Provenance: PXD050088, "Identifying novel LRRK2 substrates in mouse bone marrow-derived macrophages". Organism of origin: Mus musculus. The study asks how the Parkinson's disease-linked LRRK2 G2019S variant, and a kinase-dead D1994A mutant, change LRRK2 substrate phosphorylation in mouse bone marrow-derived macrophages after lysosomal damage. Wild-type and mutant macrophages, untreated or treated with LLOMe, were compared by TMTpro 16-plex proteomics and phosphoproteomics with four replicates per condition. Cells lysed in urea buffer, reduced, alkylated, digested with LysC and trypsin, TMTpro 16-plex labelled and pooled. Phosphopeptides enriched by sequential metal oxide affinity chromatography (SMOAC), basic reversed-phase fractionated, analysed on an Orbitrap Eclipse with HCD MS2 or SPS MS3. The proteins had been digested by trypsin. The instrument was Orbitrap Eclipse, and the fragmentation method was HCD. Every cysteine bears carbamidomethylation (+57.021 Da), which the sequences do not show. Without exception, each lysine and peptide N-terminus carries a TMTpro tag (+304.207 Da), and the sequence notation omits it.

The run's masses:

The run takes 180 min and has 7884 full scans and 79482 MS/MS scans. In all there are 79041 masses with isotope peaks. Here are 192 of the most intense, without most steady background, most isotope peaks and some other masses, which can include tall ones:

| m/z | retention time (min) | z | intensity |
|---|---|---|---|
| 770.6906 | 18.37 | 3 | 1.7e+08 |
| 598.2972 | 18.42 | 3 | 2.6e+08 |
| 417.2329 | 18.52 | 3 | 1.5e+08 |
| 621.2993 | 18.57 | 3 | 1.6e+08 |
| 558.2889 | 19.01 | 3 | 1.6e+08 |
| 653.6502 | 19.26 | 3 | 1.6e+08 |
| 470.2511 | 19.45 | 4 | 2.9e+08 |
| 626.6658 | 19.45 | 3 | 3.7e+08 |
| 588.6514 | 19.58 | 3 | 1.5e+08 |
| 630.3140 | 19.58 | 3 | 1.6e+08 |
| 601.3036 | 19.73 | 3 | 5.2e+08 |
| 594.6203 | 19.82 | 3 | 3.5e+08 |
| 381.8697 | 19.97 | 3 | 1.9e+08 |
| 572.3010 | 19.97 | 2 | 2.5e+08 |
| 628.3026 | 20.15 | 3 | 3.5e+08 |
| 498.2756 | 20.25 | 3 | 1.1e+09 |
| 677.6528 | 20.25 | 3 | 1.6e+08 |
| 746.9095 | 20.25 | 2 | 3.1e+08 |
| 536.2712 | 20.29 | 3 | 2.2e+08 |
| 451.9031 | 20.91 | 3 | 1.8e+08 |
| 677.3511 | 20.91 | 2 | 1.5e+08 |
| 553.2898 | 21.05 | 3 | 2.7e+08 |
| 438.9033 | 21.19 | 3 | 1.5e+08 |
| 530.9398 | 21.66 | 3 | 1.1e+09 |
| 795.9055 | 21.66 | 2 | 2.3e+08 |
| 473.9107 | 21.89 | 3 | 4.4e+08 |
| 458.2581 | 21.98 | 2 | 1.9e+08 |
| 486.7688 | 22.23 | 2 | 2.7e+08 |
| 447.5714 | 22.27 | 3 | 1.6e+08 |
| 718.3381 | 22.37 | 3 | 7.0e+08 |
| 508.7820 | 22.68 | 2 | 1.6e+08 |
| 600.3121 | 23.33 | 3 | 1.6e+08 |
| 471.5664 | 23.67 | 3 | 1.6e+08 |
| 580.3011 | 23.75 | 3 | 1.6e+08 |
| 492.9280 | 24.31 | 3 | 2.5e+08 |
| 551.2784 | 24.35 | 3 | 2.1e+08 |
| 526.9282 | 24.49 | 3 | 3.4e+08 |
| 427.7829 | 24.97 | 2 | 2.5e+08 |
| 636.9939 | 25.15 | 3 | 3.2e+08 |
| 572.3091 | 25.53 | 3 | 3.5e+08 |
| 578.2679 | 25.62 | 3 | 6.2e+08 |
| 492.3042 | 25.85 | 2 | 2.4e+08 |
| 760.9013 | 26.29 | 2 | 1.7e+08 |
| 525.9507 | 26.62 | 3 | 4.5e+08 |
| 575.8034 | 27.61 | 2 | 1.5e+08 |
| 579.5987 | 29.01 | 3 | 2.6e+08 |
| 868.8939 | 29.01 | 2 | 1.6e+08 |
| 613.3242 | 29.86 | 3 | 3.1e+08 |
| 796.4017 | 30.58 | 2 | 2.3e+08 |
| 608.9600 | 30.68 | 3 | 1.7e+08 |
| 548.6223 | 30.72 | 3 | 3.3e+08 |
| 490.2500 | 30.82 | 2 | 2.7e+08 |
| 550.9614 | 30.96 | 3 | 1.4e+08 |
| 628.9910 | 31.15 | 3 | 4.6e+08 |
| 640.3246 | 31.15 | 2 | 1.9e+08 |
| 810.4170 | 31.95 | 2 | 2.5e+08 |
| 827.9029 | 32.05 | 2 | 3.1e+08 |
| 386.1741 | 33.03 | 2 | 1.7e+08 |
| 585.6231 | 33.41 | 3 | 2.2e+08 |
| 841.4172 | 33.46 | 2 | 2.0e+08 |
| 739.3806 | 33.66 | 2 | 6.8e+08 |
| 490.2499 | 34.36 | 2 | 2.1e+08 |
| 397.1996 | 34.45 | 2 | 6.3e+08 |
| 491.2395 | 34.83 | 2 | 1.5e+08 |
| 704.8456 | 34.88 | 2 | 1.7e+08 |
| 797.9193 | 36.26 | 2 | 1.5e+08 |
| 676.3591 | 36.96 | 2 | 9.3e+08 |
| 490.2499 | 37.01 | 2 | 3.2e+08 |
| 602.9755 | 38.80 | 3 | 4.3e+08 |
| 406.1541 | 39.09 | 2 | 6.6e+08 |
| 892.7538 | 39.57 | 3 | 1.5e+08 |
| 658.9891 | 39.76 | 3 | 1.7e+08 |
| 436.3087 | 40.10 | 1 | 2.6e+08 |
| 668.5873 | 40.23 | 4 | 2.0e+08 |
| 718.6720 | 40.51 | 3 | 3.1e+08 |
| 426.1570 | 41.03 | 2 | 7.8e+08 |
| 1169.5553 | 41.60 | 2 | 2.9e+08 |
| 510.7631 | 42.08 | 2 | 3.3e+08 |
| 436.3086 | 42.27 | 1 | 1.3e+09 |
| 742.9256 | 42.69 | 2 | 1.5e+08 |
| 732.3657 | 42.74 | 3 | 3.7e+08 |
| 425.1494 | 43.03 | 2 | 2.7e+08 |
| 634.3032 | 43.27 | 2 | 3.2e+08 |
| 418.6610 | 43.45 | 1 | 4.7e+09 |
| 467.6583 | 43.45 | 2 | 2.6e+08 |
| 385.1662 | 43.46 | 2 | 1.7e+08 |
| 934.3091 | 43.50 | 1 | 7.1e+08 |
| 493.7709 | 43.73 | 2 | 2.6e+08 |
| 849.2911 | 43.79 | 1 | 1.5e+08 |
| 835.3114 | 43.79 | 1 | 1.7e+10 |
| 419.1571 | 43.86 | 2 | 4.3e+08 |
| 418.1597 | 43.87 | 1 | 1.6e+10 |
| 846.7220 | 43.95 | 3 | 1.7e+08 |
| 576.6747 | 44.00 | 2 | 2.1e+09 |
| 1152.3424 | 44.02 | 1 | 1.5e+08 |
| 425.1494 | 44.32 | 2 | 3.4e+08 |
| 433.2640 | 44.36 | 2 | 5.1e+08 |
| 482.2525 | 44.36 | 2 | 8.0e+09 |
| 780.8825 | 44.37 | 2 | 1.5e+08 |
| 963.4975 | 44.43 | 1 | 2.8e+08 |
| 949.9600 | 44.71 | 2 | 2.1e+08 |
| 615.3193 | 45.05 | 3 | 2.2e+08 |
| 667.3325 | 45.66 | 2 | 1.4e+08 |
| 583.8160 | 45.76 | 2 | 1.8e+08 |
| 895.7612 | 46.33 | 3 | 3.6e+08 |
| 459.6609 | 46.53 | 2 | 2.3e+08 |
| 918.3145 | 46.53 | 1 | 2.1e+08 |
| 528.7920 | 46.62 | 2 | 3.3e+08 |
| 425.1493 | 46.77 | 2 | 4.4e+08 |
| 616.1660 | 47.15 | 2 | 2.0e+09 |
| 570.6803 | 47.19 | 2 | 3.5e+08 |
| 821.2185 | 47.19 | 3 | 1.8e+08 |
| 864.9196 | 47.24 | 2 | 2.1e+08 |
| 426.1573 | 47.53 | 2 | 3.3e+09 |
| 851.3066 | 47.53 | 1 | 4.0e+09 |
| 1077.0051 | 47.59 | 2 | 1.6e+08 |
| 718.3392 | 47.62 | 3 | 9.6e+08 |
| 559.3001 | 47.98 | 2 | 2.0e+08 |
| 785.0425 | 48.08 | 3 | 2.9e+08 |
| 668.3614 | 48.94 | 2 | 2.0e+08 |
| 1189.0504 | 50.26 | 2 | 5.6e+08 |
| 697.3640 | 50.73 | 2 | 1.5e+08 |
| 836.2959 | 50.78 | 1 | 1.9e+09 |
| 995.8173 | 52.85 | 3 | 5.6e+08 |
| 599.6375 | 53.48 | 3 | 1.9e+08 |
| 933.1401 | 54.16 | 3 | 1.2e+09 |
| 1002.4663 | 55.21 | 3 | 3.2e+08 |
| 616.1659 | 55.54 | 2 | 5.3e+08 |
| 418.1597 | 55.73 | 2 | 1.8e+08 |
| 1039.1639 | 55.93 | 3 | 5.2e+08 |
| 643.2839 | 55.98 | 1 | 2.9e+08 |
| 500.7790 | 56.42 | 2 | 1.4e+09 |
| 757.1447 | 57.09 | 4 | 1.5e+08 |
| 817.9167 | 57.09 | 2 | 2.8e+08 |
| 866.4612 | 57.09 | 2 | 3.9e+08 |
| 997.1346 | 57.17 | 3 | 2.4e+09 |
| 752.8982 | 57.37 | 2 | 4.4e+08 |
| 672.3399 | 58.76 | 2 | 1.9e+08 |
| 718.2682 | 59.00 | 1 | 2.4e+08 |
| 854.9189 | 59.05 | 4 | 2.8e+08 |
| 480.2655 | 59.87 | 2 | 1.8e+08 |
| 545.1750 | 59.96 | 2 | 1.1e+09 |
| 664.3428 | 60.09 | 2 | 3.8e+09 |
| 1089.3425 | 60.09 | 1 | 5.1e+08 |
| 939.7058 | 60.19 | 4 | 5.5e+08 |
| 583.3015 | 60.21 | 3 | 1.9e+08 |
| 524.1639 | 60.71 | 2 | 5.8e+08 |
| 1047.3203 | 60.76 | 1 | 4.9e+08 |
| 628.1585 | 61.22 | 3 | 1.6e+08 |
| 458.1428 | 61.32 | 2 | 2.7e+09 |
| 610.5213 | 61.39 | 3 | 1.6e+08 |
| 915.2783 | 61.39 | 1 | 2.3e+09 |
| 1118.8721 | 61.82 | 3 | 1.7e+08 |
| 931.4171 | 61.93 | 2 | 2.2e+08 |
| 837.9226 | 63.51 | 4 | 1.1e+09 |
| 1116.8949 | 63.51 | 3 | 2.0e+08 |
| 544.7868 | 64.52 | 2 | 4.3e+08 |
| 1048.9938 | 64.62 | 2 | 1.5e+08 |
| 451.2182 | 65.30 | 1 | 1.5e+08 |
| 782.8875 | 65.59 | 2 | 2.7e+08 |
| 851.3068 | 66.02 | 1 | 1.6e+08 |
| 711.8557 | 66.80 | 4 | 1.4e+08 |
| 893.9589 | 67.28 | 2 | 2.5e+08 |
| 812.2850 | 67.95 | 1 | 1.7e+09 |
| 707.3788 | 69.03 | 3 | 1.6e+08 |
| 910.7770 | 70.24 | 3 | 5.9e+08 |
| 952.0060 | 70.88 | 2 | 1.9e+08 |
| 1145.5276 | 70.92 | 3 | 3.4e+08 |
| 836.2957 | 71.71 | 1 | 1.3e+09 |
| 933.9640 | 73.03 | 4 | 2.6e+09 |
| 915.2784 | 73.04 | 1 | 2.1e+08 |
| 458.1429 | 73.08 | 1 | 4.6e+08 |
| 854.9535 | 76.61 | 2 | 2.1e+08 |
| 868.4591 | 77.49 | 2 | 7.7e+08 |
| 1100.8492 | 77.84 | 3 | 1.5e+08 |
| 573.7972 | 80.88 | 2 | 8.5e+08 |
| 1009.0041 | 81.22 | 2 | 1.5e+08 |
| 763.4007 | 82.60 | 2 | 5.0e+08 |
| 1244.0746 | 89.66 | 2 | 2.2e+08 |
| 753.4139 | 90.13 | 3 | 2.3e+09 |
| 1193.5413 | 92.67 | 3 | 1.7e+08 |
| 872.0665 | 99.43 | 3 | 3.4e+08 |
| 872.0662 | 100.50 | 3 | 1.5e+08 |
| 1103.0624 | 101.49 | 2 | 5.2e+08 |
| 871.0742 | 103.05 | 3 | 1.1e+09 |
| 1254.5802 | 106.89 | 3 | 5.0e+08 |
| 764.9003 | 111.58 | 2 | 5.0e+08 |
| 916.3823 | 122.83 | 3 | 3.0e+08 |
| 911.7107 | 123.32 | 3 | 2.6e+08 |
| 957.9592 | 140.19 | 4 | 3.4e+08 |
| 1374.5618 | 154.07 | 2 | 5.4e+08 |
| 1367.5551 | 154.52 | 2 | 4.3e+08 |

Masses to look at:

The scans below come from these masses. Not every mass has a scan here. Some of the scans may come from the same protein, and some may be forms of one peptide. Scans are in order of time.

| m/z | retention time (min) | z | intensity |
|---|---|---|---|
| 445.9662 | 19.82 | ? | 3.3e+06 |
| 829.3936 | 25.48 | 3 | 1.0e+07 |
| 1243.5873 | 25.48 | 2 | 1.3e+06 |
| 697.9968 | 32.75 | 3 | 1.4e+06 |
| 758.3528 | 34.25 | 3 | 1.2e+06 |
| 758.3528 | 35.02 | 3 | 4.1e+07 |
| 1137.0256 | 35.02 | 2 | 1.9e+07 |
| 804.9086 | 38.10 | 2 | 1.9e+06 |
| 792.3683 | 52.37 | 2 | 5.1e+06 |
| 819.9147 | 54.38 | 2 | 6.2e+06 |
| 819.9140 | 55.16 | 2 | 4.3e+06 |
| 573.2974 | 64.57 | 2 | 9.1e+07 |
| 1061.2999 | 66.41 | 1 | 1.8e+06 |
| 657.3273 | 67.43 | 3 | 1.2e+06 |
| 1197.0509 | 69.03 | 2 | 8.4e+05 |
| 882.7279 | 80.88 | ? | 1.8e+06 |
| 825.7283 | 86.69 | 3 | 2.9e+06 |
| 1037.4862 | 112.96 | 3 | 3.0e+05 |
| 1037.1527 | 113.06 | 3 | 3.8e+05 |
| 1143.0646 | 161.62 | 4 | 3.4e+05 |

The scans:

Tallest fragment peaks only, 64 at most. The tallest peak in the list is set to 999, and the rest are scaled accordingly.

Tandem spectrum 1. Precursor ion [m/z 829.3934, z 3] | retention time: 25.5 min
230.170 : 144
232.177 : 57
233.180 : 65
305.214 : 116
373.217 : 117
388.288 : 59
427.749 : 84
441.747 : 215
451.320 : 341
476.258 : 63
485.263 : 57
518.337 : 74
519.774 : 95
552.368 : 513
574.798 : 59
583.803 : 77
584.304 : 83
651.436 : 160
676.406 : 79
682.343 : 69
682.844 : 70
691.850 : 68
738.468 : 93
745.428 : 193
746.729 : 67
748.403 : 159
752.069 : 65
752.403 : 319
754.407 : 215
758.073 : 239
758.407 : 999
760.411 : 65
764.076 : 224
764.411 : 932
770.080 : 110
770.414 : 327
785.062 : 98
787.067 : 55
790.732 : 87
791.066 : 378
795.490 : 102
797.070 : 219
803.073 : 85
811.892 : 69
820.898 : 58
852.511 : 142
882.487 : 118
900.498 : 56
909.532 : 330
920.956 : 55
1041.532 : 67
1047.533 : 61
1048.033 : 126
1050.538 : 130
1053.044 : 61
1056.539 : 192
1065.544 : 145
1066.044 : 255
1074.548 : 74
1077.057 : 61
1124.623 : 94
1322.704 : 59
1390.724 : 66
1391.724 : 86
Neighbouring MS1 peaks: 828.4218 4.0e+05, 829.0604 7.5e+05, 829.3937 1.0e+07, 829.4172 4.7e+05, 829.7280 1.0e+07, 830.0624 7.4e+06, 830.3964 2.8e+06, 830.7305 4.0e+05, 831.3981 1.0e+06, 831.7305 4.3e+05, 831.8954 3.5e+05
Identified fragments: {"y1": 451.320, "y2": 552.368, "y3": 651.436, "y4": 738.468, "y5": 795.490, "y6": 852.511, "y7": 909.532, "y9": 1124.623, "b2": 518.337, "b4": 676.406, "b5-H3PO4": 745.428, "b5-H3PO4^2": 373.217, "b6-H3PO4": 882.487, "b6-H3PO4^2": 441.747, "b7-H3PO4^2": 485.263, "tag ion": 305.214}
Possible peptides:
* GRASS[Phospho]HSS[Phospho]QSQGGGSVTK (0.65)
* GRASS[Phospho]HSSQS[Phospho]QGGGSVTK (0.15)
* GRASS[Phospho]HS[Phospho]SQSQGGGSVTK (0.05)
The peaks do not settle the modification site.

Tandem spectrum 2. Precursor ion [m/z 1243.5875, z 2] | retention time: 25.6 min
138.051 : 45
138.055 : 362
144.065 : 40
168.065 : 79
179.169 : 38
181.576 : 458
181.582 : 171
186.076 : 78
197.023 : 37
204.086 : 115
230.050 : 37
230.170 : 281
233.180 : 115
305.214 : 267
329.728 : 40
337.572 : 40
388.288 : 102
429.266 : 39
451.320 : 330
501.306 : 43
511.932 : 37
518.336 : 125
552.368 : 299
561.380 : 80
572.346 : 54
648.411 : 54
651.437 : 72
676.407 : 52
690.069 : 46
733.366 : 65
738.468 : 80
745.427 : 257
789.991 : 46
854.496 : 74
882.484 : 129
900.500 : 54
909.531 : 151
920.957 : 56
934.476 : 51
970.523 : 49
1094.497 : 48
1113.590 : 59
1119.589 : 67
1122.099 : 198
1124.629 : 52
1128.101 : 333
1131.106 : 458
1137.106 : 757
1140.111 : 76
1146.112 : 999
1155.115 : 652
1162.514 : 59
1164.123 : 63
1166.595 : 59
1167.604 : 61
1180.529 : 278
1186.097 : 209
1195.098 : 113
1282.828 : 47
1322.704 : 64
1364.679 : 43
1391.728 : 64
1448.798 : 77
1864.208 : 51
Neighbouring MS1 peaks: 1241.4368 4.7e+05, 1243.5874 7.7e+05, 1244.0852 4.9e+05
Identified fragments: {"y1": 451.320, "y2": 552.368, "y3": 651.437, "y4": 738.468, "y7": 909.531, "y9": 1124.629, "b2": 518.336, "b4": 676.407, "b6": 900.500, "b2-NH3": 501.306, "b3-NH3": 572.346, "b5-H2O": 745.427, "b6-H2O": 882.484, "a3": 561.380, "a4": 648.411, "tag ion": 305.214}
Possible peptides:
* GRASSHS[Phospho]S[Phospho]QSQGGGSVTK (0.65)
* GRASS[Phospho]HSS[Phospho]QSQGGGSVTK (0.15)
* GRASS[Phospho]HS[Phospho]SQSQGGGSVTK (0.05)
The peaks do not settle the modification site.

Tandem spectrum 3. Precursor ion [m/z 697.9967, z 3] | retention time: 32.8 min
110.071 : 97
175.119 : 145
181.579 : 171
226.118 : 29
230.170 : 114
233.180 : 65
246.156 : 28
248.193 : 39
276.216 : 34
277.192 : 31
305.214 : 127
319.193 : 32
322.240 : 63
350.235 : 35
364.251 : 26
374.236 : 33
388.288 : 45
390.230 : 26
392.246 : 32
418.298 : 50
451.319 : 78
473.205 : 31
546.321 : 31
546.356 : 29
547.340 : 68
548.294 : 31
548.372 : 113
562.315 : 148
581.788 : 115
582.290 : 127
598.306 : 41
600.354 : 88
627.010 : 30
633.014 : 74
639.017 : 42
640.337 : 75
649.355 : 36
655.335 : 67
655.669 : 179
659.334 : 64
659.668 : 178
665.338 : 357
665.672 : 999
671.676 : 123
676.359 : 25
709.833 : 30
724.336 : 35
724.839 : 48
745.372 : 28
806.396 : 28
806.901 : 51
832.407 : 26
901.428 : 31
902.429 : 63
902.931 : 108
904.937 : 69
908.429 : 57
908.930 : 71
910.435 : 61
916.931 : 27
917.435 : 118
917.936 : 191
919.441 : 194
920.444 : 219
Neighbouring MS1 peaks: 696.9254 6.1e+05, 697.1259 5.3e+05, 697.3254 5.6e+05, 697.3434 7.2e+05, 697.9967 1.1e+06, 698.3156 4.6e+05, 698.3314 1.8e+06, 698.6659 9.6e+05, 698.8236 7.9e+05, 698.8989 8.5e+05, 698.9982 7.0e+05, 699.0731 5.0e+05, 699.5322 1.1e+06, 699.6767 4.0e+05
Identified fragments: {"y1": 175.119, "y2": 246.156, "y5": 598.306, "y6": 745.372, "y7": 832.407, "y8": 919.441, "y10^2": 581.788, "b1": 418.298, "b2": 547.340, "y8-H2O": 901.428, "y13-H3PO4^2": 724.336, "b12-H3PO4^2": 806.396, "p-H3PO4^3": 665.338, "H immonium": 110.071, "tag ion": 305.214, "y10^2 13C": 582.290, "y13-H3PO4^2 13C": 724.839, "b12-H3PO4^2 13C": 806.901, "y8 13C": 920.444}
Possible peptides:
* LES[Phospho]SESRSSFSQHAR (0.60)
* LESS[Phospho]ESRSSFSQHAR (0.35)
The peaks do not settle the modification site.

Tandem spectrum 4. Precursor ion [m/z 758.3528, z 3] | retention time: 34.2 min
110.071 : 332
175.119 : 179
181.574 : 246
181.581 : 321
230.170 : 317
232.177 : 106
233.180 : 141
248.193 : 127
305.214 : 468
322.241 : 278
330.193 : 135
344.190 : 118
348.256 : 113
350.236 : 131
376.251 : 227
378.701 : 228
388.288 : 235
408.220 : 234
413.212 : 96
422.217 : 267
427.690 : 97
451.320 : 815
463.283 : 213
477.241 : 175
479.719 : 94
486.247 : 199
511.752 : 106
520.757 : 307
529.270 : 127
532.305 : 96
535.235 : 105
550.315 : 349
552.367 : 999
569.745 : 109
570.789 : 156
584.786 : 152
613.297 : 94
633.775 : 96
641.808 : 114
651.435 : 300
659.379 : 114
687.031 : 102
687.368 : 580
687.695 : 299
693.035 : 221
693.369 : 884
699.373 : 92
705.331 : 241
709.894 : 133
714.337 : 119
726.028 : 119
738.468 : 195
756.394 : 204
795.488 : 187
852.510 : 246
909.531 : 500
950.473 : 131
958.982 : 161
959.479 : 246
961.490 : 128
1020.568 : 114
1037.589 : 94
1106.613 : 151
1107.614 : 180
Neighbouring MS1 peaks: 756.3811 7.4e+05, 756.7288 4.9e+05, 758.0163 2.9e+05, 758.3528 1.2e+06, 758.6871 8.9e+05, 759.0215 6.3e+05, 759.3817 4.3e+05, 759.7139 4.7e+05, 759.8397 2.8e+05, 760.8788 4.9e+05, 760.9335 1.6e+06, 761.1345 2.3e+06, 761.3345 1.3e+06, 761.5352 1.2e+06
Identified fragments: {"y1": 451.320, "y2": 552.367, "y3": 651.435, "y4": 738.468, "y5": 795.488, "y6": 852.510, "y7": 909.531, "y8": 1037.589, "b1": 376.251, "b2": 463.283, "b3": 550.315, "b4": 687.368, "b4^2": 344.190, "b5^2": 427.690, "b7^2": 535.235, "y8-NH3": 1020.568, "y9-H3PO4": 1106.613, "b3-H2O": 532.305, "b5-H3PO4": 756.394, "b5-H3PO4^2": 378.701, "b6-H3PO4^2": 422.217, "b7-H3PO4^2": 486.247, "b8-H3PO4^2": 569.745, "b9-H3PO4^2": 633.775, "a1": 348.256, "a4": 659.379, "H immonium": 110.071, "tag ion": 305.214, "y9-H3PO4 13C": 1107.614}
Possible peptides:
* ASSHS[Phospho]SQS[Phospho]QGGGSVTK (0.98)

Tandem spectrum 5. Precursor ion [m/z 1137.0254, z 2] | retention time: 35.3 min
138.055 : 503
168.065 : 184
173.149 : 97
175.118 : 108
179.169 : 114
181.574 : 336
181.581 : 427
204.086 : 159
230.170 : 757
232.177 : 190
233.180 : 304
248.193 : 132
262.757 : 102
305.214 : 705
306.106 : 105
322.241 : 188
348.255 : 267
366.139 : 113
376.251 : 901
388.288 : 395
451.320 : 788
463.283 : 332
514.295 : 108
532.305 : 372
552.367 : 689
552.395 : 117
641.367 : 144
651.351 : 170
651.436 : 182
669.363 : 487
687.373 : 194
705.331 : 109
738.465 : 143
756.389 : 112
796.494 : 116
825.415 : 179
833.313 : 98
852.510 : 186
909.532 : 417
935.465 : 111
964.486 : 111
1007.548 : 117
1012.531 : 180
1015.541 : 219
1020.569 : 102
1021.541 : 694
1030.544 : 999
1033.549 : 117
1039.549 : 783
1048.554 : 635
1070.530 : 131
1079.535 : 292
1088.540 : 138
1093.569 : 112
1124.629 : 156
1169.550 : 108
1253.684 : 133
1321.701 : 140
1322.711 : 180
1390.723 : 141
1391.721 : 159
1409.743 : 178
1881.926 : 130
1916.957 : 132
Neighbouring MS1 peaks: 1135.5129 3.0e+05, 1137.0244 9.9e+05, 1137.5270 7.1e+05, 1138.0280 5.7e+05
The same neutral mass as scan 4, in a different charge state. A modification may sit on another residue here, which would move the fragments between the two sites. Shared peaks include scan 4's b2, b4, y1, y2, y3, y4, y6 and y7.
Identified fragments: {"y1": 451.320, "y2": 552.367, "y3": 651.436, "y4": 738.465, "y6": 852.510, "y7": 909.532, "y9": 1124.629, "b1": 376.251, "b2": 463.283, "b4": 687.373, "y8-NH3": 1020.569, "y11-H3PO4": 1321.701, "b3-H2O": 532.305, "b4-H2O": 669.363, "b5-H3PO4": 756.389, "a1": 348.255, "tag ion": 305.214, "y11-H3PO4 13C": 1322.711}
Possible peptides:
* ASSHS[Phospho]S[Phospho]QSQGGGSVTK (0.90)

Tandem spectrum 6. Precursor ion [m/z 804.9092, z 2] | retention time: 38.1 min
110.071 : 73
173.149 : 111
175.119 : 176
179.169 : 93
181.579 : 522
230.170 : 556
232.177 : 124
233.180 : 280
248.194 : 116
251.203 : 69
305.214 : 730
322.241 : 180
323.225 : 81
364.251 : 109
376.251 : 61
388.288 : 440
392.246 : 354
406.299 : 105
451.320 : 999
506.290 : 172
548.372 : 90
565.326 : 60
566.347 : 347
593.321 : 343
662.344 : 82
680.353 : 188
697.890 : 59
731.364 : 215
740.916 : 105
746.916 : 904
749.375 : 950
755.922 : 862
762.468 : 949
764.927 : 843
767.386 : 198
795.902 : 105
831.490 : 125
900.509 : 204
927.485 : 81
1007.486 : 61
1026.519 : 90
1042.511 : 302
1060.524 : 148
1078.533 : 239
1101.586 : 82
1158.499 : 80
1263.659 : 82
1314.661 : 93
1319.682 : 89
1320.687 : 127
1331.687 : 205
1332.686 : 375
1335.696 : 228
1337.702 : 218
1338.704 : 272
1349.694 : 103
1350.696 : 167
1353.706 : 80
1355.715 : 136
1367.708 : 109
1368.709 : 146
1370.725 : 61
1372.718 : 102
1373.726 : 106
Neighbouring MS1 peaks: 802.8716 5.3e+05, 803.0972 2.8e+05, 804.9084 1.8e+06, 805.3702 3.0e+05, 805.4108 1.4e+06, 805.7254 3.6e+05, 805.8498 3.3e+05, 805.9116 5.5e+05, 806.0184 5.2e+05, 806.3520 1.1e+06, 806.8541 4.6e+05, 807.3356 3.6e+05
Identified fragments: {"y1": 451.320, "y2": 566.347, "y4": 762.468, "b1": 392.246, "b2": 506.290, "b3": 593.321, "b4": 680.353, "b8": 1158.499, "y5-H3PO4": 831.490, "b4-H2O": 662.344, "b5-H3PO4": 749.375, "b8-H3PO4": 1060.524, "a1": 364.251, "a3": 565.326, "p-H3PO4^2": 755.922, "p-H2O^2": 795.902, "tag ion": 305.214}
Possible peptides:
* SNSSS[Phospho]PVDK (0.99)

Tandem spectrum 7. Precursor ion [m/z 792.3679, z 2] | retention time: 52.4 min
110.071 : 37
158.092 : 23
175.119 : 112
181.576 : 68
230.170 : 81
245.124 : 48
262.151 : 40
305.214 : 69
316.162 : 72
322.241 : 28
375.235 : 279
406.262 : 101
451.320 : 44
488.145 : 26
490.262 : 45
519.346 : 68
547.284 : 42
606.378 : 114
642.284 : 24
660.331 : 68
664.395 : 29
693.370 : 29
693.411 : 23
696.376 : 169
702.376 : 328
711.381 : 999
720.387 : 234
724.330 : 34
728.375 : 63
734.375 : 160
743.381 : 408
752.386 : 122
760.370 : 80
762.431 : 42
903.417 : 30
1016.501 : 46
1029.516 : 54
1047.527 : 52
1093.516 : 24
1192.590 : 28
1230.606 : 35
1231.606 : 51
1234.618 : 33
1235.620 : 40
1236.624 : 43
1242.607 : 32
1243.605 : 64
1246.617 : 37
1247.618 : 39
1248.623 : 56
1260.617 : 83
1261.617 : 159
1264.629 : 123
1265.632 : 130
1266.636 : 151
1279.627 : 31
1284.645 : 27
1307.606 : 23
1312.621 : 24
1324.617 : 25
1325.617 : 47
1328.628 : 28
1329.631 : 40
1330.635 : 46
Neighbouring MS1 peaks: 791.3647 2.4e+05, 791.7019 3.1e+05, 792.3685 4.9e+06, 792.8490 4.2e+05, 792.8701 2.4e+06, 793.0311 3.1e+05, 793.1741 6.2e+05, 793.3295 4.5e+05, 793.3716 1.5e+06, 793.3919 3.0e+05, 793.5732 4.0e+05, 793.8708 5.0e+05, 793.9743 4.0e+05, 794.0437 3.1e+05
Identified fragments: {"y1": 175.119, "y2": 262.151, "y3": 375.235, "y4": 490.262, "y6": 724.330, "b1": 406.262, "b2": 519.346, "b3": 606.378, "b4": 693.411, "y1-NH3": 158.092, "y2-NH3": 245.124, "y6-CH4SO": 660.331, "b5-H3PO4": 762.431, "p-H3PO4^2": 743.381, "p-CH4SO^2": 760.370, "tag ion": 305.214}
Possible peptides:
* TLSSS[Phospho]SM[Oxidation]DLSR (0.90)
* TLSS[Phospho]SSM[Oxidation]DLSR (0.05)
The peaks do not settle the modification site.

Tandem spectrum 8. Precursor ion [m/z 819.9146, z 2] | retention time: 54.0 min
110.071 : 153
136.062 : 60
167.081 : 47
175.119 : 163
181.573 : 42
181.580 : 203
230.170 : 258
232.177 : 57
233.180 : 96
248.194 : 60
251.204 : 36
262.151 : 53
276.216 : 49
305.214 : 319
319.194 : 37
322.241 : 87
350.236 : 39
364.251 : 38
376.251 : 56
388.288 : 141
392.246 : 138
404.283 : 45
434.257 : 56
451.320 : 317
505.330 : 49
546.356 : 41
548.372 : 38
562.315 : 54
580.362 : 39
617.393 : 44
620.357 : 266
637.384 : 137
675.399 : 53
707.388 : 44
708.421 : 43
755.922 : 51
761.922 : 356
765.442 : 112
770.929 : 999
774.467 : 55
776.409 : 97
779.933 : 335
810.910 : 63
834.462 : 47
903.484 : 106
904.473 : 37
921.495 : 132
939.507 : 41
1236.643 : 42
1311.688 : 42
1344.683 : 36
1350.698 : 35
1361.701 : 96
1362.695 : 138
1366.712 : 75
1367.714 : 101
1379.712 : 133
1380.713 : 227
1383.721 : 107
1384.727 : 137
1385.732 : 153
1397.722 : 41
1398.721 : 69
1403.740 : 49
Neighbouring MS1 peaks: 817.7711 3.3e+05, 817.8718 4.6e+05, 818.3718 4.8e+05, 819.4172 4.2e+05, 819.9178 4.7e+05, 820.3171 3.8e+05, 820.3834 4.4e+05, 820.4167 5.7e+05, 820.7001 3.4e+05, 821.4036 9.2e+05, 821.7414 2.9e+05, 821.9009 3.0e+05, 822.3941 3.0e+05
Identified fragments: {"y1": 451.320, "y2": 580.362, "y3": 637.384, "y4": 708.421, "y5": 765.442, "b1": 392.246, "b2": 505.330, "b3": 620.357, "b4": 707.388, "y6-H3PO4": 834.462, "y7-H3PO4": 921.495, "b5-H3PO4": 776.409, "b7-H3PO4": 904.473, "a1": 364.251, "p-H3PO4^2": 770.929, "p-H2O^2": 810.910, "tag ion": 305.214}
Possible peptides:
* SLDSS[Phospho]GAGEK (0.98)

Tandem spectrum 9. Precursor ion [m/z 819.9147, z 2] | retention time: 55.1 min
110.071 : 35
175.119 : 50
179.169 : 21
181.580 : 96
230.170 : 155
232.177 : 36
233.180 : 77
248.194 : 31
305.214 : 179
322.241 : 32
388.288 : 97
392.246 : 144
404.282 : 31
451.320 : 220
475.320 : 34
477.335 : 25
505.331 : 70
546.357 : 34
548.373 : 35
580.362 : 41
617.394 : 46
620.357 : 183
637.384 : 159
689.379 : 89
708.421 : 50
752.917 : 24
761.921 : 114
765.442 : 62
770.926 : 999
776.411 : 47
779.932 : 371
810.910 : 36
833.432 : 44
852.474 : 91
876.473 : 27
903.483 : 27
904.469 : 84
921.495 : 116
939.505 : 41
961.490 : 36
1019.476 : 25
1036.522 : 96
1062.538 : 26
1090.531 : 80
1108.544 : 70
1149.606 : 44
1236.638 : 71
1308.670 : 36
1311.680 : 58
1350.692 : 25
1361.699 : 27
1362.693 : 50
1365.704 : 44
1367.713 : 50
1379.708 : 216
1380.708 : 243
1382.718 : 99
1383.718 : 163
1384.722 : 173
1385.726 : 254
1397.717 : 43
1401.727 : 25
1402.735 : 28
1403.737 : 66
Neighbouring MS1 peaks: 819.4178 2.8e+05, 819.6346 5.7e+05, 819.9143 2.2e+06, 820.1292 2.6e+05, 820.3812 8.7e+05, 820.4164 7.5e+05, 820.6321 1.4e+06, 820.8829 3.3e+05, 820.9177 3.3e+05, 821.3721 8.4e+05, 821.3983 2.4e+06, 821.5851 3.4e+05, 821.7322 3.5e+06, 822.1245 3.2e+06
The same precursor as scan 8. A modification may sit on another residue here, which would move the fragments between the two sites. Shared peaks include that scan's b1, b2, b3, y1, y2, y3, y4 and y5.
Identified fragments: {"y1": 451.320, "y2": 580.362, "y3": 637.384, "y4": 708.421, "y5": 765.442, "y6": 852.474, "y7": 1019.476, "b1": 392.246, "b2": 505.331, "b3": 620.357, "y7-H3PO4": 921.495, "y8-H3PO4": 1036.522, "y9-H3PO4": 1149.606, "b4-H3PO4": 689.379, "b5-H3PO4": 776.411, "b6-H3PO4": 833.432, "b7-H3PO4": 904.469, "b8-H3PO4": 961.490, "b9-H3PO4": 1090.531, "a2": 477.335, "p-H3PO4^2": 770.926, "p-H2O^2": 810.910, "tag ion": 305.214}
Possible peptides:
* SLDS[Phospho]SGAGEK (0.98)

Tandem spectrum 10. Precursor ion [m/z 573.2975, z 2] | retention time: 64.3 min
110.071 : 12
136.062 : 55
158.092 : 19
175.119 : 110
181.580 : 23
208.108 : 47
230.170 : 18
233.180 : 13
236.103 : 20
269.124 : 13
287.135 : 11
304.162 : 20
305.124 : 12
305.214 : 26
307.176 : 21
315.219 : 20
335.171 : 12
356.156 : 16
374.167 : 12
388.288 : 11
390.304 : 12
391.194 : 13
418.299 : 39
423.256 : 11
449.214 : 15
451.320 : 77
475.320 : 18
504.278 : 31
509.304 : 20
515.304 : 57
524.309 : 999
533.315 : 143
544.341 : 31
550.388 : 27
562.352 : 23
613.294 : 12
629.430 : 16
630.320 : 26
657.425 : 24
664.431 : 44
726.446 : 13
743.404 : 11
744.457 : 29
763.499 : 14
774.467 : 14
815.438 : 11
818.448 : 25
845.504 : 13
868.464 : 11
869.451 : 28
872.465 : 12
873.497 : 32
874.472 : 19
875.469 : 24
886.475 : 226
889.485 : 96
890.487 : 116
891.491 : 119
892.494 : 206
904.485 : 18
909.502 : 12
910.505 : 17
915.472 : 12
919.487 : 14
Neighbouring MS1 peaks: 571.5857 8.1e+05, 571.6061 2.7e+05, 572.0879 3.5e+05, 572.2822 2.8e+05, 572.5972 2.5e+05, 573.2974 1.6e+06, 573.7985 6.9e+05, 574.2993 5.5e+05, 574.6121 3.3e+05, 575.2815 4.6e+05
Identified fragments: {"y1": 175.119, "y2": 304.162, "y3": 391.194, "y4": 504.278, "b1": 418.299, "b2": 475.320, "y1-NH3": 158.092, "y2-NH3": 287.135, "y3-NH3": 374.167, "y6-H3PO4": 630.320, "b3-H3PO4": 544.341, "b4-H3PO4": 657.425, "b5-H3PO4": 744.457, "b6-H3PO4": 873.497, "a1": 390.304, "p-H3PO4^2": 524.309, "tag ion": 305.214}
Possible peptides:
* LGS[Phospho]LSER (0.95)

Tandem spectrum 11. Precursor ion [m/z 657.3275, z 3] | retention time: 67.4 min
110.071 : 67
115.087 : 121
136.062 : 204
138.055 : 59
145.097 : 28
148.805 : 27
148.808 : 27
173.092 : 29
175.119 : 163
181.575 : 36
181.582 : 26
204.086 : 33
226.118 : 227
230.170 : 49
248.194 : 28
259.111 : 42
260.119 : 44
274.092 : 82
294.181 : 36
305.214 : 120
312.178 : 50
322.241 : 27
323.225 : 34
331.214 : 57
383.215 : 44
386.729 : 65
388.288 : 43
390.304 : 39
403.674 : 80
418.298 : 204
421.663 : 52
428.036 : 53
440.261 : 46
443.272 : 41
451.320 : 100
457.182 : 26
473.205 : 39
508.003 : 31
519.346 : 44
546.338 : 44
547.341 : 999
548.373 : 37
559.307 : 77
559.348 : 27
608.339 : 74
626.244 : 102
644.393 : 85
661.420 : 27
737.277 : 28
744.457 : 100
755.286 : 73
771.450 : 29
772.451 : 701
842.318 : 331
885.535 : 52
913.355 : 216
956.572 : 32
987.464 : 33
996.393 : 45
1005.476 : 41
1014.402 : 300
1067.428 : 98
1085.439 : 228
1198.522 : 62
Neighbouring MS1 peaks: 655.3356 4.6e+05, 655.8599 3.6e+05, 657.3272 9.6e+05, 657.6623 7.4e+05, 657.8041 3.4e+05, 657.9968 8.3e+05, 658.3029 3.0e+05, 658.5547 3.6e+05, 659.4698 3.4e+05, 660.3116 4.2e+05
Identified fragments: {"y1": 175.119, "y2": 312.178, "y3": 383.215, "y4": 626.244, "y5": 755.286, "y6": 842.318, "y6^2": 421.663, "y7": 913.355, "y7^2": 457.182, "y8": 1014.402, "y9": 1085.439, "y10": 1198.522, "b1": 418.298, "b2": 547.341, "b3": 644.393, "b4": 772.451, "b5": 885.535, "b6": 956.572, "y5-H2O": 737.277, "y8-H2O": 996.393, "y9-H2O": 1067.428, "a1": 390.304, "a2": 519.346, "a4": 744.457, "int AT-CO": 145.097, "int AT": 173.092, "int PQ": 226.118, "H immonium": 110.071, "tag ion": 305.214}
Possible peptides:
* LEPQIATASEY[Phospho]AHR (0.99)

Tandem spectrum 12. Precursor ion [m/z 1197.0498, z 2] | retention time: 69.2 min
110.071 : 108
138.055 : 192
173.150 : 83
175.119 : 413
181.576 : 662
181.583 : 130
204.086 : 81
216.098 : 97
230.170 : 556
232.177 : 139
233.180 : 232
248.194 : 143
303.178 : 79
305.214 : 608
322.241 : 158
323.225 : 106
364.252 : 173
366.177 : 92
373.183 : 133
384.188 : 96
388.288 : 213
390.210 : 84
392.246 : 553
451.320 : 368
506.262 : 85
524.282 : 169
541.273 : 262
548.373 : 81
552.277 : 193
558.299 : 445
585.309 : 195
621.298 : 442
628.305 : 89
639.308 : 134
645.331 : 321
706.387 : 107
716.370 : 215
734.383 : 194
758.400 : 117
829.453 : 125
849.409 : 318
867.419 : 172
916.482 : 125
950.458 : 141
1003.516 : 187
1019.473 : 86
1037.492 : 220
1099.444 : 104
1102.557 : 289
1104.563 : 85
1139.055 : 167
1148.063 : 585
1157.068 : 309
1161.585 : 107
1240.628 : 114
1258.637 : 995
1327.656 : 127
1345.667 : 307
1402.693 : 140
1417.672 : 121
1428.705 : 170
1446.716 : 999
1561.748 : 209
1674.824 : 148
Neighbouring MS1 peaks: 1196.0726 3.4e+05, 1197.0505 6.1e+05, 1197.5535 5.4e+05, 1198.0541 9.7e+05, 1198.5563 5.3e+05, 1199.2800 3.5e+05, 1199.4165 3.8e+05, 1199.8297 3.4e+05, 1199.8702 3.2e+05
Identified fragments: {"y1": 175.119, "y2": 303.178, "y3": 390.210, "y5": 558.299, "y6": 645.331, "y7": 716.370, "y8": 829.453, "y9": 916.482, "y10": 1003.516, "y11": 1104.563, "y12": 1161.585, "y13": 1258.637, "y14": 1345.667, "y15": 1446.716, "y16": 1561.748, "y17": 1674.824, "b1": 392.246, "b2": 552.277, "y3-NH3": 373.183, "y5-NH3": 541.273, "y6-NH3": 628.305, "y13-H2O": 1240.628, "y14-H2O": 1327.656, "y15-H2O": 1428.705, "b3-H3PO4": 621.298, "b4-H3PO4": 734.383, "b5-H3PO4": 849.409, "b6-H3PO4": 950.458, "b7-H3PO4": 1037.492, "a1": 364.252, "a2": 524.282, "p-H3PO4^2": 1148.063, "int SQ": 216.098, "int PASQ": 384.188, "tag ion": 305.214}
Possible peptides:
* SCS[Phospho]IDTSPGTSSLASPASQR (0.80)
* SCSIDT[Phospho]SPGTSSLASPASQR (0.10)
* SCSIDTS[Phospho]PGTSSLASPASQR (0.05)
The peaks do not settle the modification site.

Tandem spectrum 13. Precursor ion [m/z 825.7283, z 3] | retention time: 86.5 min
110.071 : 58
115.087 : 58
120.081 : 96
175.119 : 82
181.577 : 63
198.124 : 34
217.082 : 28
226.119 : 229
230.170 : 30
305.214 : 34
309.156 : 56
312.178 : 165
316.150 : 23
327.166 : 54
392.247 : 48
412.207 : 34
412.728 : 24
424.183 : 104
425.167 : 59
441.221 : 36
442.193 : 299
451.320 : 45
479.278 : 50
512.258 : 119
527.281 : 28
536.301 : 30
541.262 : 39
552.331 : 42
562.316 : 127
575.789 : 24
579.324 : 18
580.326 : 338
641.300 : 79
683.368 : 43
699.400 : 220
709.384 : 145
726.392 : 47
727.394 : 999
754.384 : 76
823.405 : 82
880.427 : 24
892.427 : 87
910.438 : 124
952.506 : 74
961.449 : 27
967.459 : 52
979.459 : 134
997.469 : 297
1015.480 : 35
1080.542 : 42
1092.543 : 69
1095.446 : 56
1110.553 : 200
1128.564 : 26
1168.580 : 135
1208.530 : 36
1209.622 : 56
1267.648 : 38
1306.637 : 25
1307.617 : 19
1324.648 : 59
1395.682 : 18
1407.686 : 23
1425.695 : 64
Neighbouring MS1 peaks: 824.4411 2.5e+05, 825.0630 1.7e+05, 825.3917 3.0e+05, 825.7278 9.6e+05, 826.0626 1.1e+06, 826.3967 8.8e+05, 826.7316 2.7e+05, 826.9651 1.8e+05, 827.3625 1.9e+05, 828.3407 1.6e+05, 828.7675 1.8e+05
Identified fragments: {"y1": 175.119, "y2": 312.178, "y3": 441.221, "y4": 512.258, "y5": 641.300, "y6": 754.384, "y9": 1095.446, "y10": 1208.530, "b1": 392.247, "b2": 479.278, "b3": 580.326, "b4": 727.394, "b6": 952.506, "b8": 1168.580, "b9": 1267.648, "y7-H3PO4": 823.405, "y7-H3PO4^2": 412.207, "y8-H3PO4": 910.438, "y9-H3PO4": 997.469, "y10-H3PO4": 1110.553, "y11-H3PO4": 1209.622, "y12-H3PO4": 1324.648, "y13-H3PO4": 1425.695, "b3-H2O": 562.316, "b4-H2O": 709.384, "a3": 552.331, "a4": 699.400, "int PQ-CO": 198.124, "int TD": 217.082, "int PQ": 226.119, "int PQT-H2O": 309.156, "int TDV": 316.150, "int PQT": 327.166, "int PQTD": 442.193, "int PQTDV": 541.262, "H immonium": 110.071, "F immonium": 120.081, "tag ion": 305.214}
Possible peptides:
* SSTFPQTDVLSSS[Phospho]LEAEHR (0.98)

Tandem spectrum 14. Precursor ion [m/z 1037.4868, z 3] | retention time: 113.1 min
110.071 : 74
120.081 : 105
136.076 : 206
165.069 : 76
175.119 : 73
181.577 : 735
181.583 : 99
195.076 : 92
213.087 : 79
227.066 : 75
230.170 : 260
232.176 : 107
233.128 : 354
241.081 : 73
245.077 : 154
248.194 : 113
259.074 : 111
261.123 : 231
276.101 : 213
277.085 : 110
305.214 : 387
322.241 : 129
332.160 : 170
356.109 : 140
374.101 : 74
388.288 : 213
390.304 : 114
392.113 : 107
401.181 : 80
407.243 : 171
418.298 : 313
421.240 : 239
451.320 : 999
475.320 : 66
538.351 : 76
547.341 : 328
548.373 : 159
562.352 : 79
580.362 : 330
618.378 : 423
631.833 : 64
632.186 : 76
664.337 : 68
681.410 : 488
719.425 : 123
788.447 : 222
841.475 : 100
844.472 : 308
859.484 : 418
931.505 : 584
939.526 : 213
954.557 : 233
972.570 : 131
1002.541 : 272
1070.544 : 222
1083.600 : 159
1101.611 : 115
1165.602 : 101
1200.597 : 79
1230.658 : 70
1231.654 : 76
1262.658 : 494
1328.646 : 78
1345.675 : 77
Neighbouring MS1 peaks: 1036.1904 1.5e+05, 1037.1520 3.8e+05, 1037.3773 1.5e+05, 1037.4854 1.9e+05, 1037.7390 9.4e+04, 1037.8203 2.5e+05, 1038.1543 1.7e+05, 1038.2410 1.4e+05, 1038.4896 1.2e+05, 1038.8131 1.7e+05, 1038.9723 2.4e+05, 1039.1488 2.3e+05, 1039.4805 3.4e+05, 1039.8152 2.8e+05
Identified fragments: {"y1": 451.320, "y2": 580.362, "y3": 681.410, "y4": 844.472, "y5": 931.505, "y6": 1002.541, "y7": 1165.602, "y8": 1262.658, "y8^2": 631.833, "b1": 418.298, "b2": 547.341, "b3": 618.378, "b4": 719.425, "b7": 1070.544, "y2-H2O": 562.352, "b5-H3PO4": 788.447, "b6-H3PO4": 859.484, "b7-H3PO4": 972.570, "b8-H3PO4": 1101.611, "b9-H3PO4": 1230.658, "b10-H3PO4": 1345.675, "a1": 390.304, "int ED-H2O": 227.066, "int PY-CO": 233.128, "int ED": 245.077, "int EM[Oxidation]-H2O": 259.074, "int PY": 261.123, "int M[Oxidation]Q": 276.101, "int EM[Oxidation]": 277.085, "int PYA": 332.160, "int DEM[Oxidation]-H2O": 374.101, "int DEM[Oxidation]": 392.113, "Y immonium": 136.076, "tag ion": 305.214, "b9-H3PO4 13C": 1231.654}
Possible peptides:
* LEATS[Phospho]AIEEDEM[Oxidation]QPYASYTEK with an M+1 precursor (0.98)

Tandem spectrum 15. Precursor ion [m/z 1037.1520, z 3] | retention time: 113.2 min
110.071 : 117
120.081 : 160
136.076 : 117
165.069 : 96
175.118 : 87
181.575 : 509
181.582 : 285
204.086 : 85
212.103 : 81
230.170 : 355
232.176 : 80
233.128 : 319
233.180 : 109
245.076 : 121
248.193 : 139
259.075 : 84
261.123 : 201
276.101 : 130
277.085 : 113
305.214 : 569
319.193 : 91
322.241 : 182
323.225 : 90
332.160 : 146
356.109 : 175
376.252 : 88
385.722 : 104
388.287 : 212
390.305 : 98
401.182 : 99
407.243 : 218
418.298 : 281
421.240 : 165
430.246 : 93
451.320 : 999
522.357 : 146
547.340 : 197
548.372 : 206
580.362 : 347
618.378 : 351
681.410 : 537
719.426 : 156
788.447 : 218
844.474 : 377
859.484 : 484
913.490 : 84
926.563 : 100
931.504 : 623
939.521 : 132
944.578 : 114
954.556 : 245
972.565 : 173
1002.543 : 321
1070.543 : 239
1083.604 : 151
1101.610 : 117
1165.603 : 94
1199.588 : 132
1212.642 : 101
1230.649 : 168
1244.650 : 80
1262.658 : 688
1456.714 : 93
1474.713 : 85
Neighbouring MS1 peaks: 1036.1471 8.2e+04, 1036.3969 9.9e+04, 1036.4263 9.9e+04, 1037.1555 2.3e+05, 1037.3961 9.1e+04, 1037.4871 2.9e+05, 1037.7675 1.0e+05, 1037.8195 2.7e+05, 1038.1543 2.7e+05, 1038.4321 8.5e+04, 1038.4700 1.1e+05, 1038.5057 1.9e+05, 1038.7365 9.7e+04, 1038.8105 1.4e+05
Identified fragments: {"y1": 451.320, "y2": 580.362, "y3": 681.410, "y4": 844.474, "y5": 931.504, "y6": 1002.543, "y7": 1165.603, "y8": 1262.658, "b1": 418.298, "b2": 547.340, "b3": 618.378, "b4": 719.426, "b7": 1070.543, "b8": 1199.588, "y5-H2O": 913.490, "y8-H2O": 1244.650, "b5-H3PO4": 788.447, "b6-H3PO4": 859.484, "b7-H3PO4": 972.565, "b8-H3PO4": 1101.610, "b9-H3PO4": 1230.649, "b11-H3PO4": 1474.713, "a1": 390.305, "int PY-CO": 233.128, "int ED": 245.076, "int EM[Oxidation]-H2O": 259.075, "int PY": 261.123, "int M[Oxidation]Q": 276.101, "int EM[Oxidation]": 277.085, "int PYA": 332.160, "Y immonium": 136.076, "tag ion": 305.214}
Possible peptides:
* LEATS[Phospho]AIEEDEM[Oxidation]QPYASYTEK (0.98)

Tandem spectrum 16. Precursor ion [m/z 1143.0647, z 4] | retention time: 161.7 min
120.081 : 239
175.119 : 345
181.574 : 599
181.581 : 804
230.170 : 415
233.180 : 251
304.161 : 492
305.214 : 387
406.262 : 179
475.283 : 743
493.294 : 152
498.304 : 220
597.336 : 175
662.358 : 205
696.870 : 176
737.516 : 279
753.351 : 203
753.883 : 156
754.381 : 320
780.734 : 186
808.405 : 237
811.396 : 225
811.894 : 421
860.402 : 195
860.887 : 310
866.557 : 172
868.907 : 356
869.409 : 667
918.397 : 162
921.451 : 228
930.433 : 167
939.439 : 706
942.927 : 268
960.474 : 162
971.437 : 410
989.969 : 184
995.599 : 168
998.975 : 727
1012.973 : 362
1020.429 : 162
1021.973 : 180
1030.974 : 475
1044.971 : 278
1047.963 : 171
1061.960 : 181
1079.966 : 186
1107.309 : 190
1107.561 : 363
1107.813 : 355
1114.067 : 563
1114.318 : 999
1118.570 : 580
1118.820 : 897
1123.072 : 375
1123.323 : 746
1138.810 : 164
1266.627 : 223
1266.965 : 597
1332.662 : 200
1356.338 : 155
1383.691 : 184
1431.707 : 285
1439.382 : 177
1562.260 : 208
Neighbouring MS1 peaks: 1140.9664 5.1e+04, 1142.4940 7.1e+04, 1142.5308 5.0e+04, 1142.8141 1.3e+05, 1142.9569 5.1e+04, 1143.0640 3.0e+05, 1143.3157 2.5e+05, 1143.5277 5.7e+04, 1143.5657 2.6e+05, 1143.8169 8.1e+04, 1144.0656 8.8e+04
Identified fragments: {"y1": 175.119, "y2": 304.161, "y9": 960.474, "y15^2": 808.405, "y17^2": 921.451, "y22^3": 780.734, "y35^3": 1266.627, "y37^3": 1332.662, "b1": 406.262, "b26^2": 1562.260, "b2-H3PO4": 475.283, "b4-H2O": 753.351, "F immonium": 120.081, "tag ion": 305.214, "y35^3 13C": 1266.965}
Possible peptides:
* TS[Phospho]PTPSVFVELGEEELEAVTARPEAVERAEGAAQLSEER with an M+1 precursor (0.45)
* TSPT[Phospho]PSVFVELGEEELEAVTARPEAVERAEGAAQLSEER with an M+1 precursor (0.40)
The peaks do not settle the modification site.

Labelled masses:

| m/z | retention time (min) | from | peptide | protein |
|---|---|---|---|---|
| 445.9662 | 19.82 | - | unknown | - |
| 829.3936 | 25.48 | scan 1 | GRASS[Phospho]HSS[Phospho]QSQGGGSVTK (site uncertain) | Lmna |
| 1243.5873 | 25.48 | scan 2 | GRASSHS[Phospho]S[Phospho]QSQGGGSVTK (site uncertain) | Lmna |
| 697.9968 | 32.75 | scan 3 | LES[Phospho]SESRSSFSQHAR (site uncertain) | Lmna |
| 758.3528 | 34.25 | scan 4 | ASSHS[Phospho]SQS[Phospho]QGGGSVTK | Lmna |
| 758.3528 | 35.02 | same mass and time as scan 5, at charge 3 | ASSHS[Phospho]S[Phospho]QSQGGGSVTK | Lmna |
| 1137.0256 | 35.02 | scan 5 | ASSHS[Phospho]S[Phospho]QSQGGGSVTK | Lmna |
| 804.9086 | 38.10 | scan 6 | SNSSS[Phospho]PVDK | Gpbp1 |
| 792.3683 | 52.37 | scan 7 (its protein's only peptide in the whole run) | TLSSS[Phospho]SM[Oxidation]DLSR (site uncertain) | Klc2 (rests on one peptide) |
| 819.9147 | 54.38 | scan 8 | SLDSS[Phospho]GAGEK | Bcl2l13 |
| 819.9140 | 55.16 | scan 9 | SLDS[Phospho]SGAGEK | Bcl2l13 |
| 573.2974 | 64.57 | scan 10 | LGS[Phospho]LSER | Plin3 |
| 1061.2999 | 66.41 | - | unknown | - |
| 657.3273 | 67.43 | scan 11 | LEPQIATASEY[Phospho]AHR | Plin3 |
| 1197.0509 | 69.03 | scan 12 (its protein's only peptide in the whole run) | SCS[Phospho]IDTSPGTSSLASPASQR (site uncertain) | Limk1 (rests on one peptide) |
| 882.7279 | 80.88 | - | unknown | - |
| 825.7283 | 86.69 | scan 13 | SSTFPQTDVLSSS[Phospho]LEAEHR | Gpbp1 |
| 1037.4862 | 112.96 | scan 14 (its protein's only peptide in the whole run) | LEATS[Phospho]AIEEDEM[Oxidation]QPYASYTEK with an M+1 precursor | Cd200r1 (rests on one peptide) |
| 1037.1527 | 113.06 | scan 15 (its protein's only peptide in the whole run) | LEATS[Phospho]AIEEDEM[Oxidation]QPYASYTEK | Cd200r1 (rests on one peptide) |
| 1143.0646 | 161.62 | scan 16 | TS[Phospho]PTPSVFVELGEEELEAVTARPEAVERAEGAAQLSEER with an M+1 precursor (site uncertain) | Bcl2l13 |

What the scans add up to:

- Scans 1, 2, 3, 4 and 5: 3 peptides of Prelamin-A/C (Lmna, P48678). These scans cover residues 400-417 and 421-435 of its 665 residues.
- Scans 6 and 13: 2 peptides of Vasculin (Gpbp1, Q6NXH3). These scans cover residues 272-280 and 369-387 of its 473 residues.
- Scans 8, 9 and 16: 2 peptides of Bcl-2-like protein 13 (Bcl2l13, P59017). These scans cover residues 285-294 and 342-380 of its 434 residues.
- Scans 10 and 11: 2 peptides of Perilipin-3 (Plin3, Q9DBG5). These scans cover residues 85-98 and 243-249 of its 437 residues.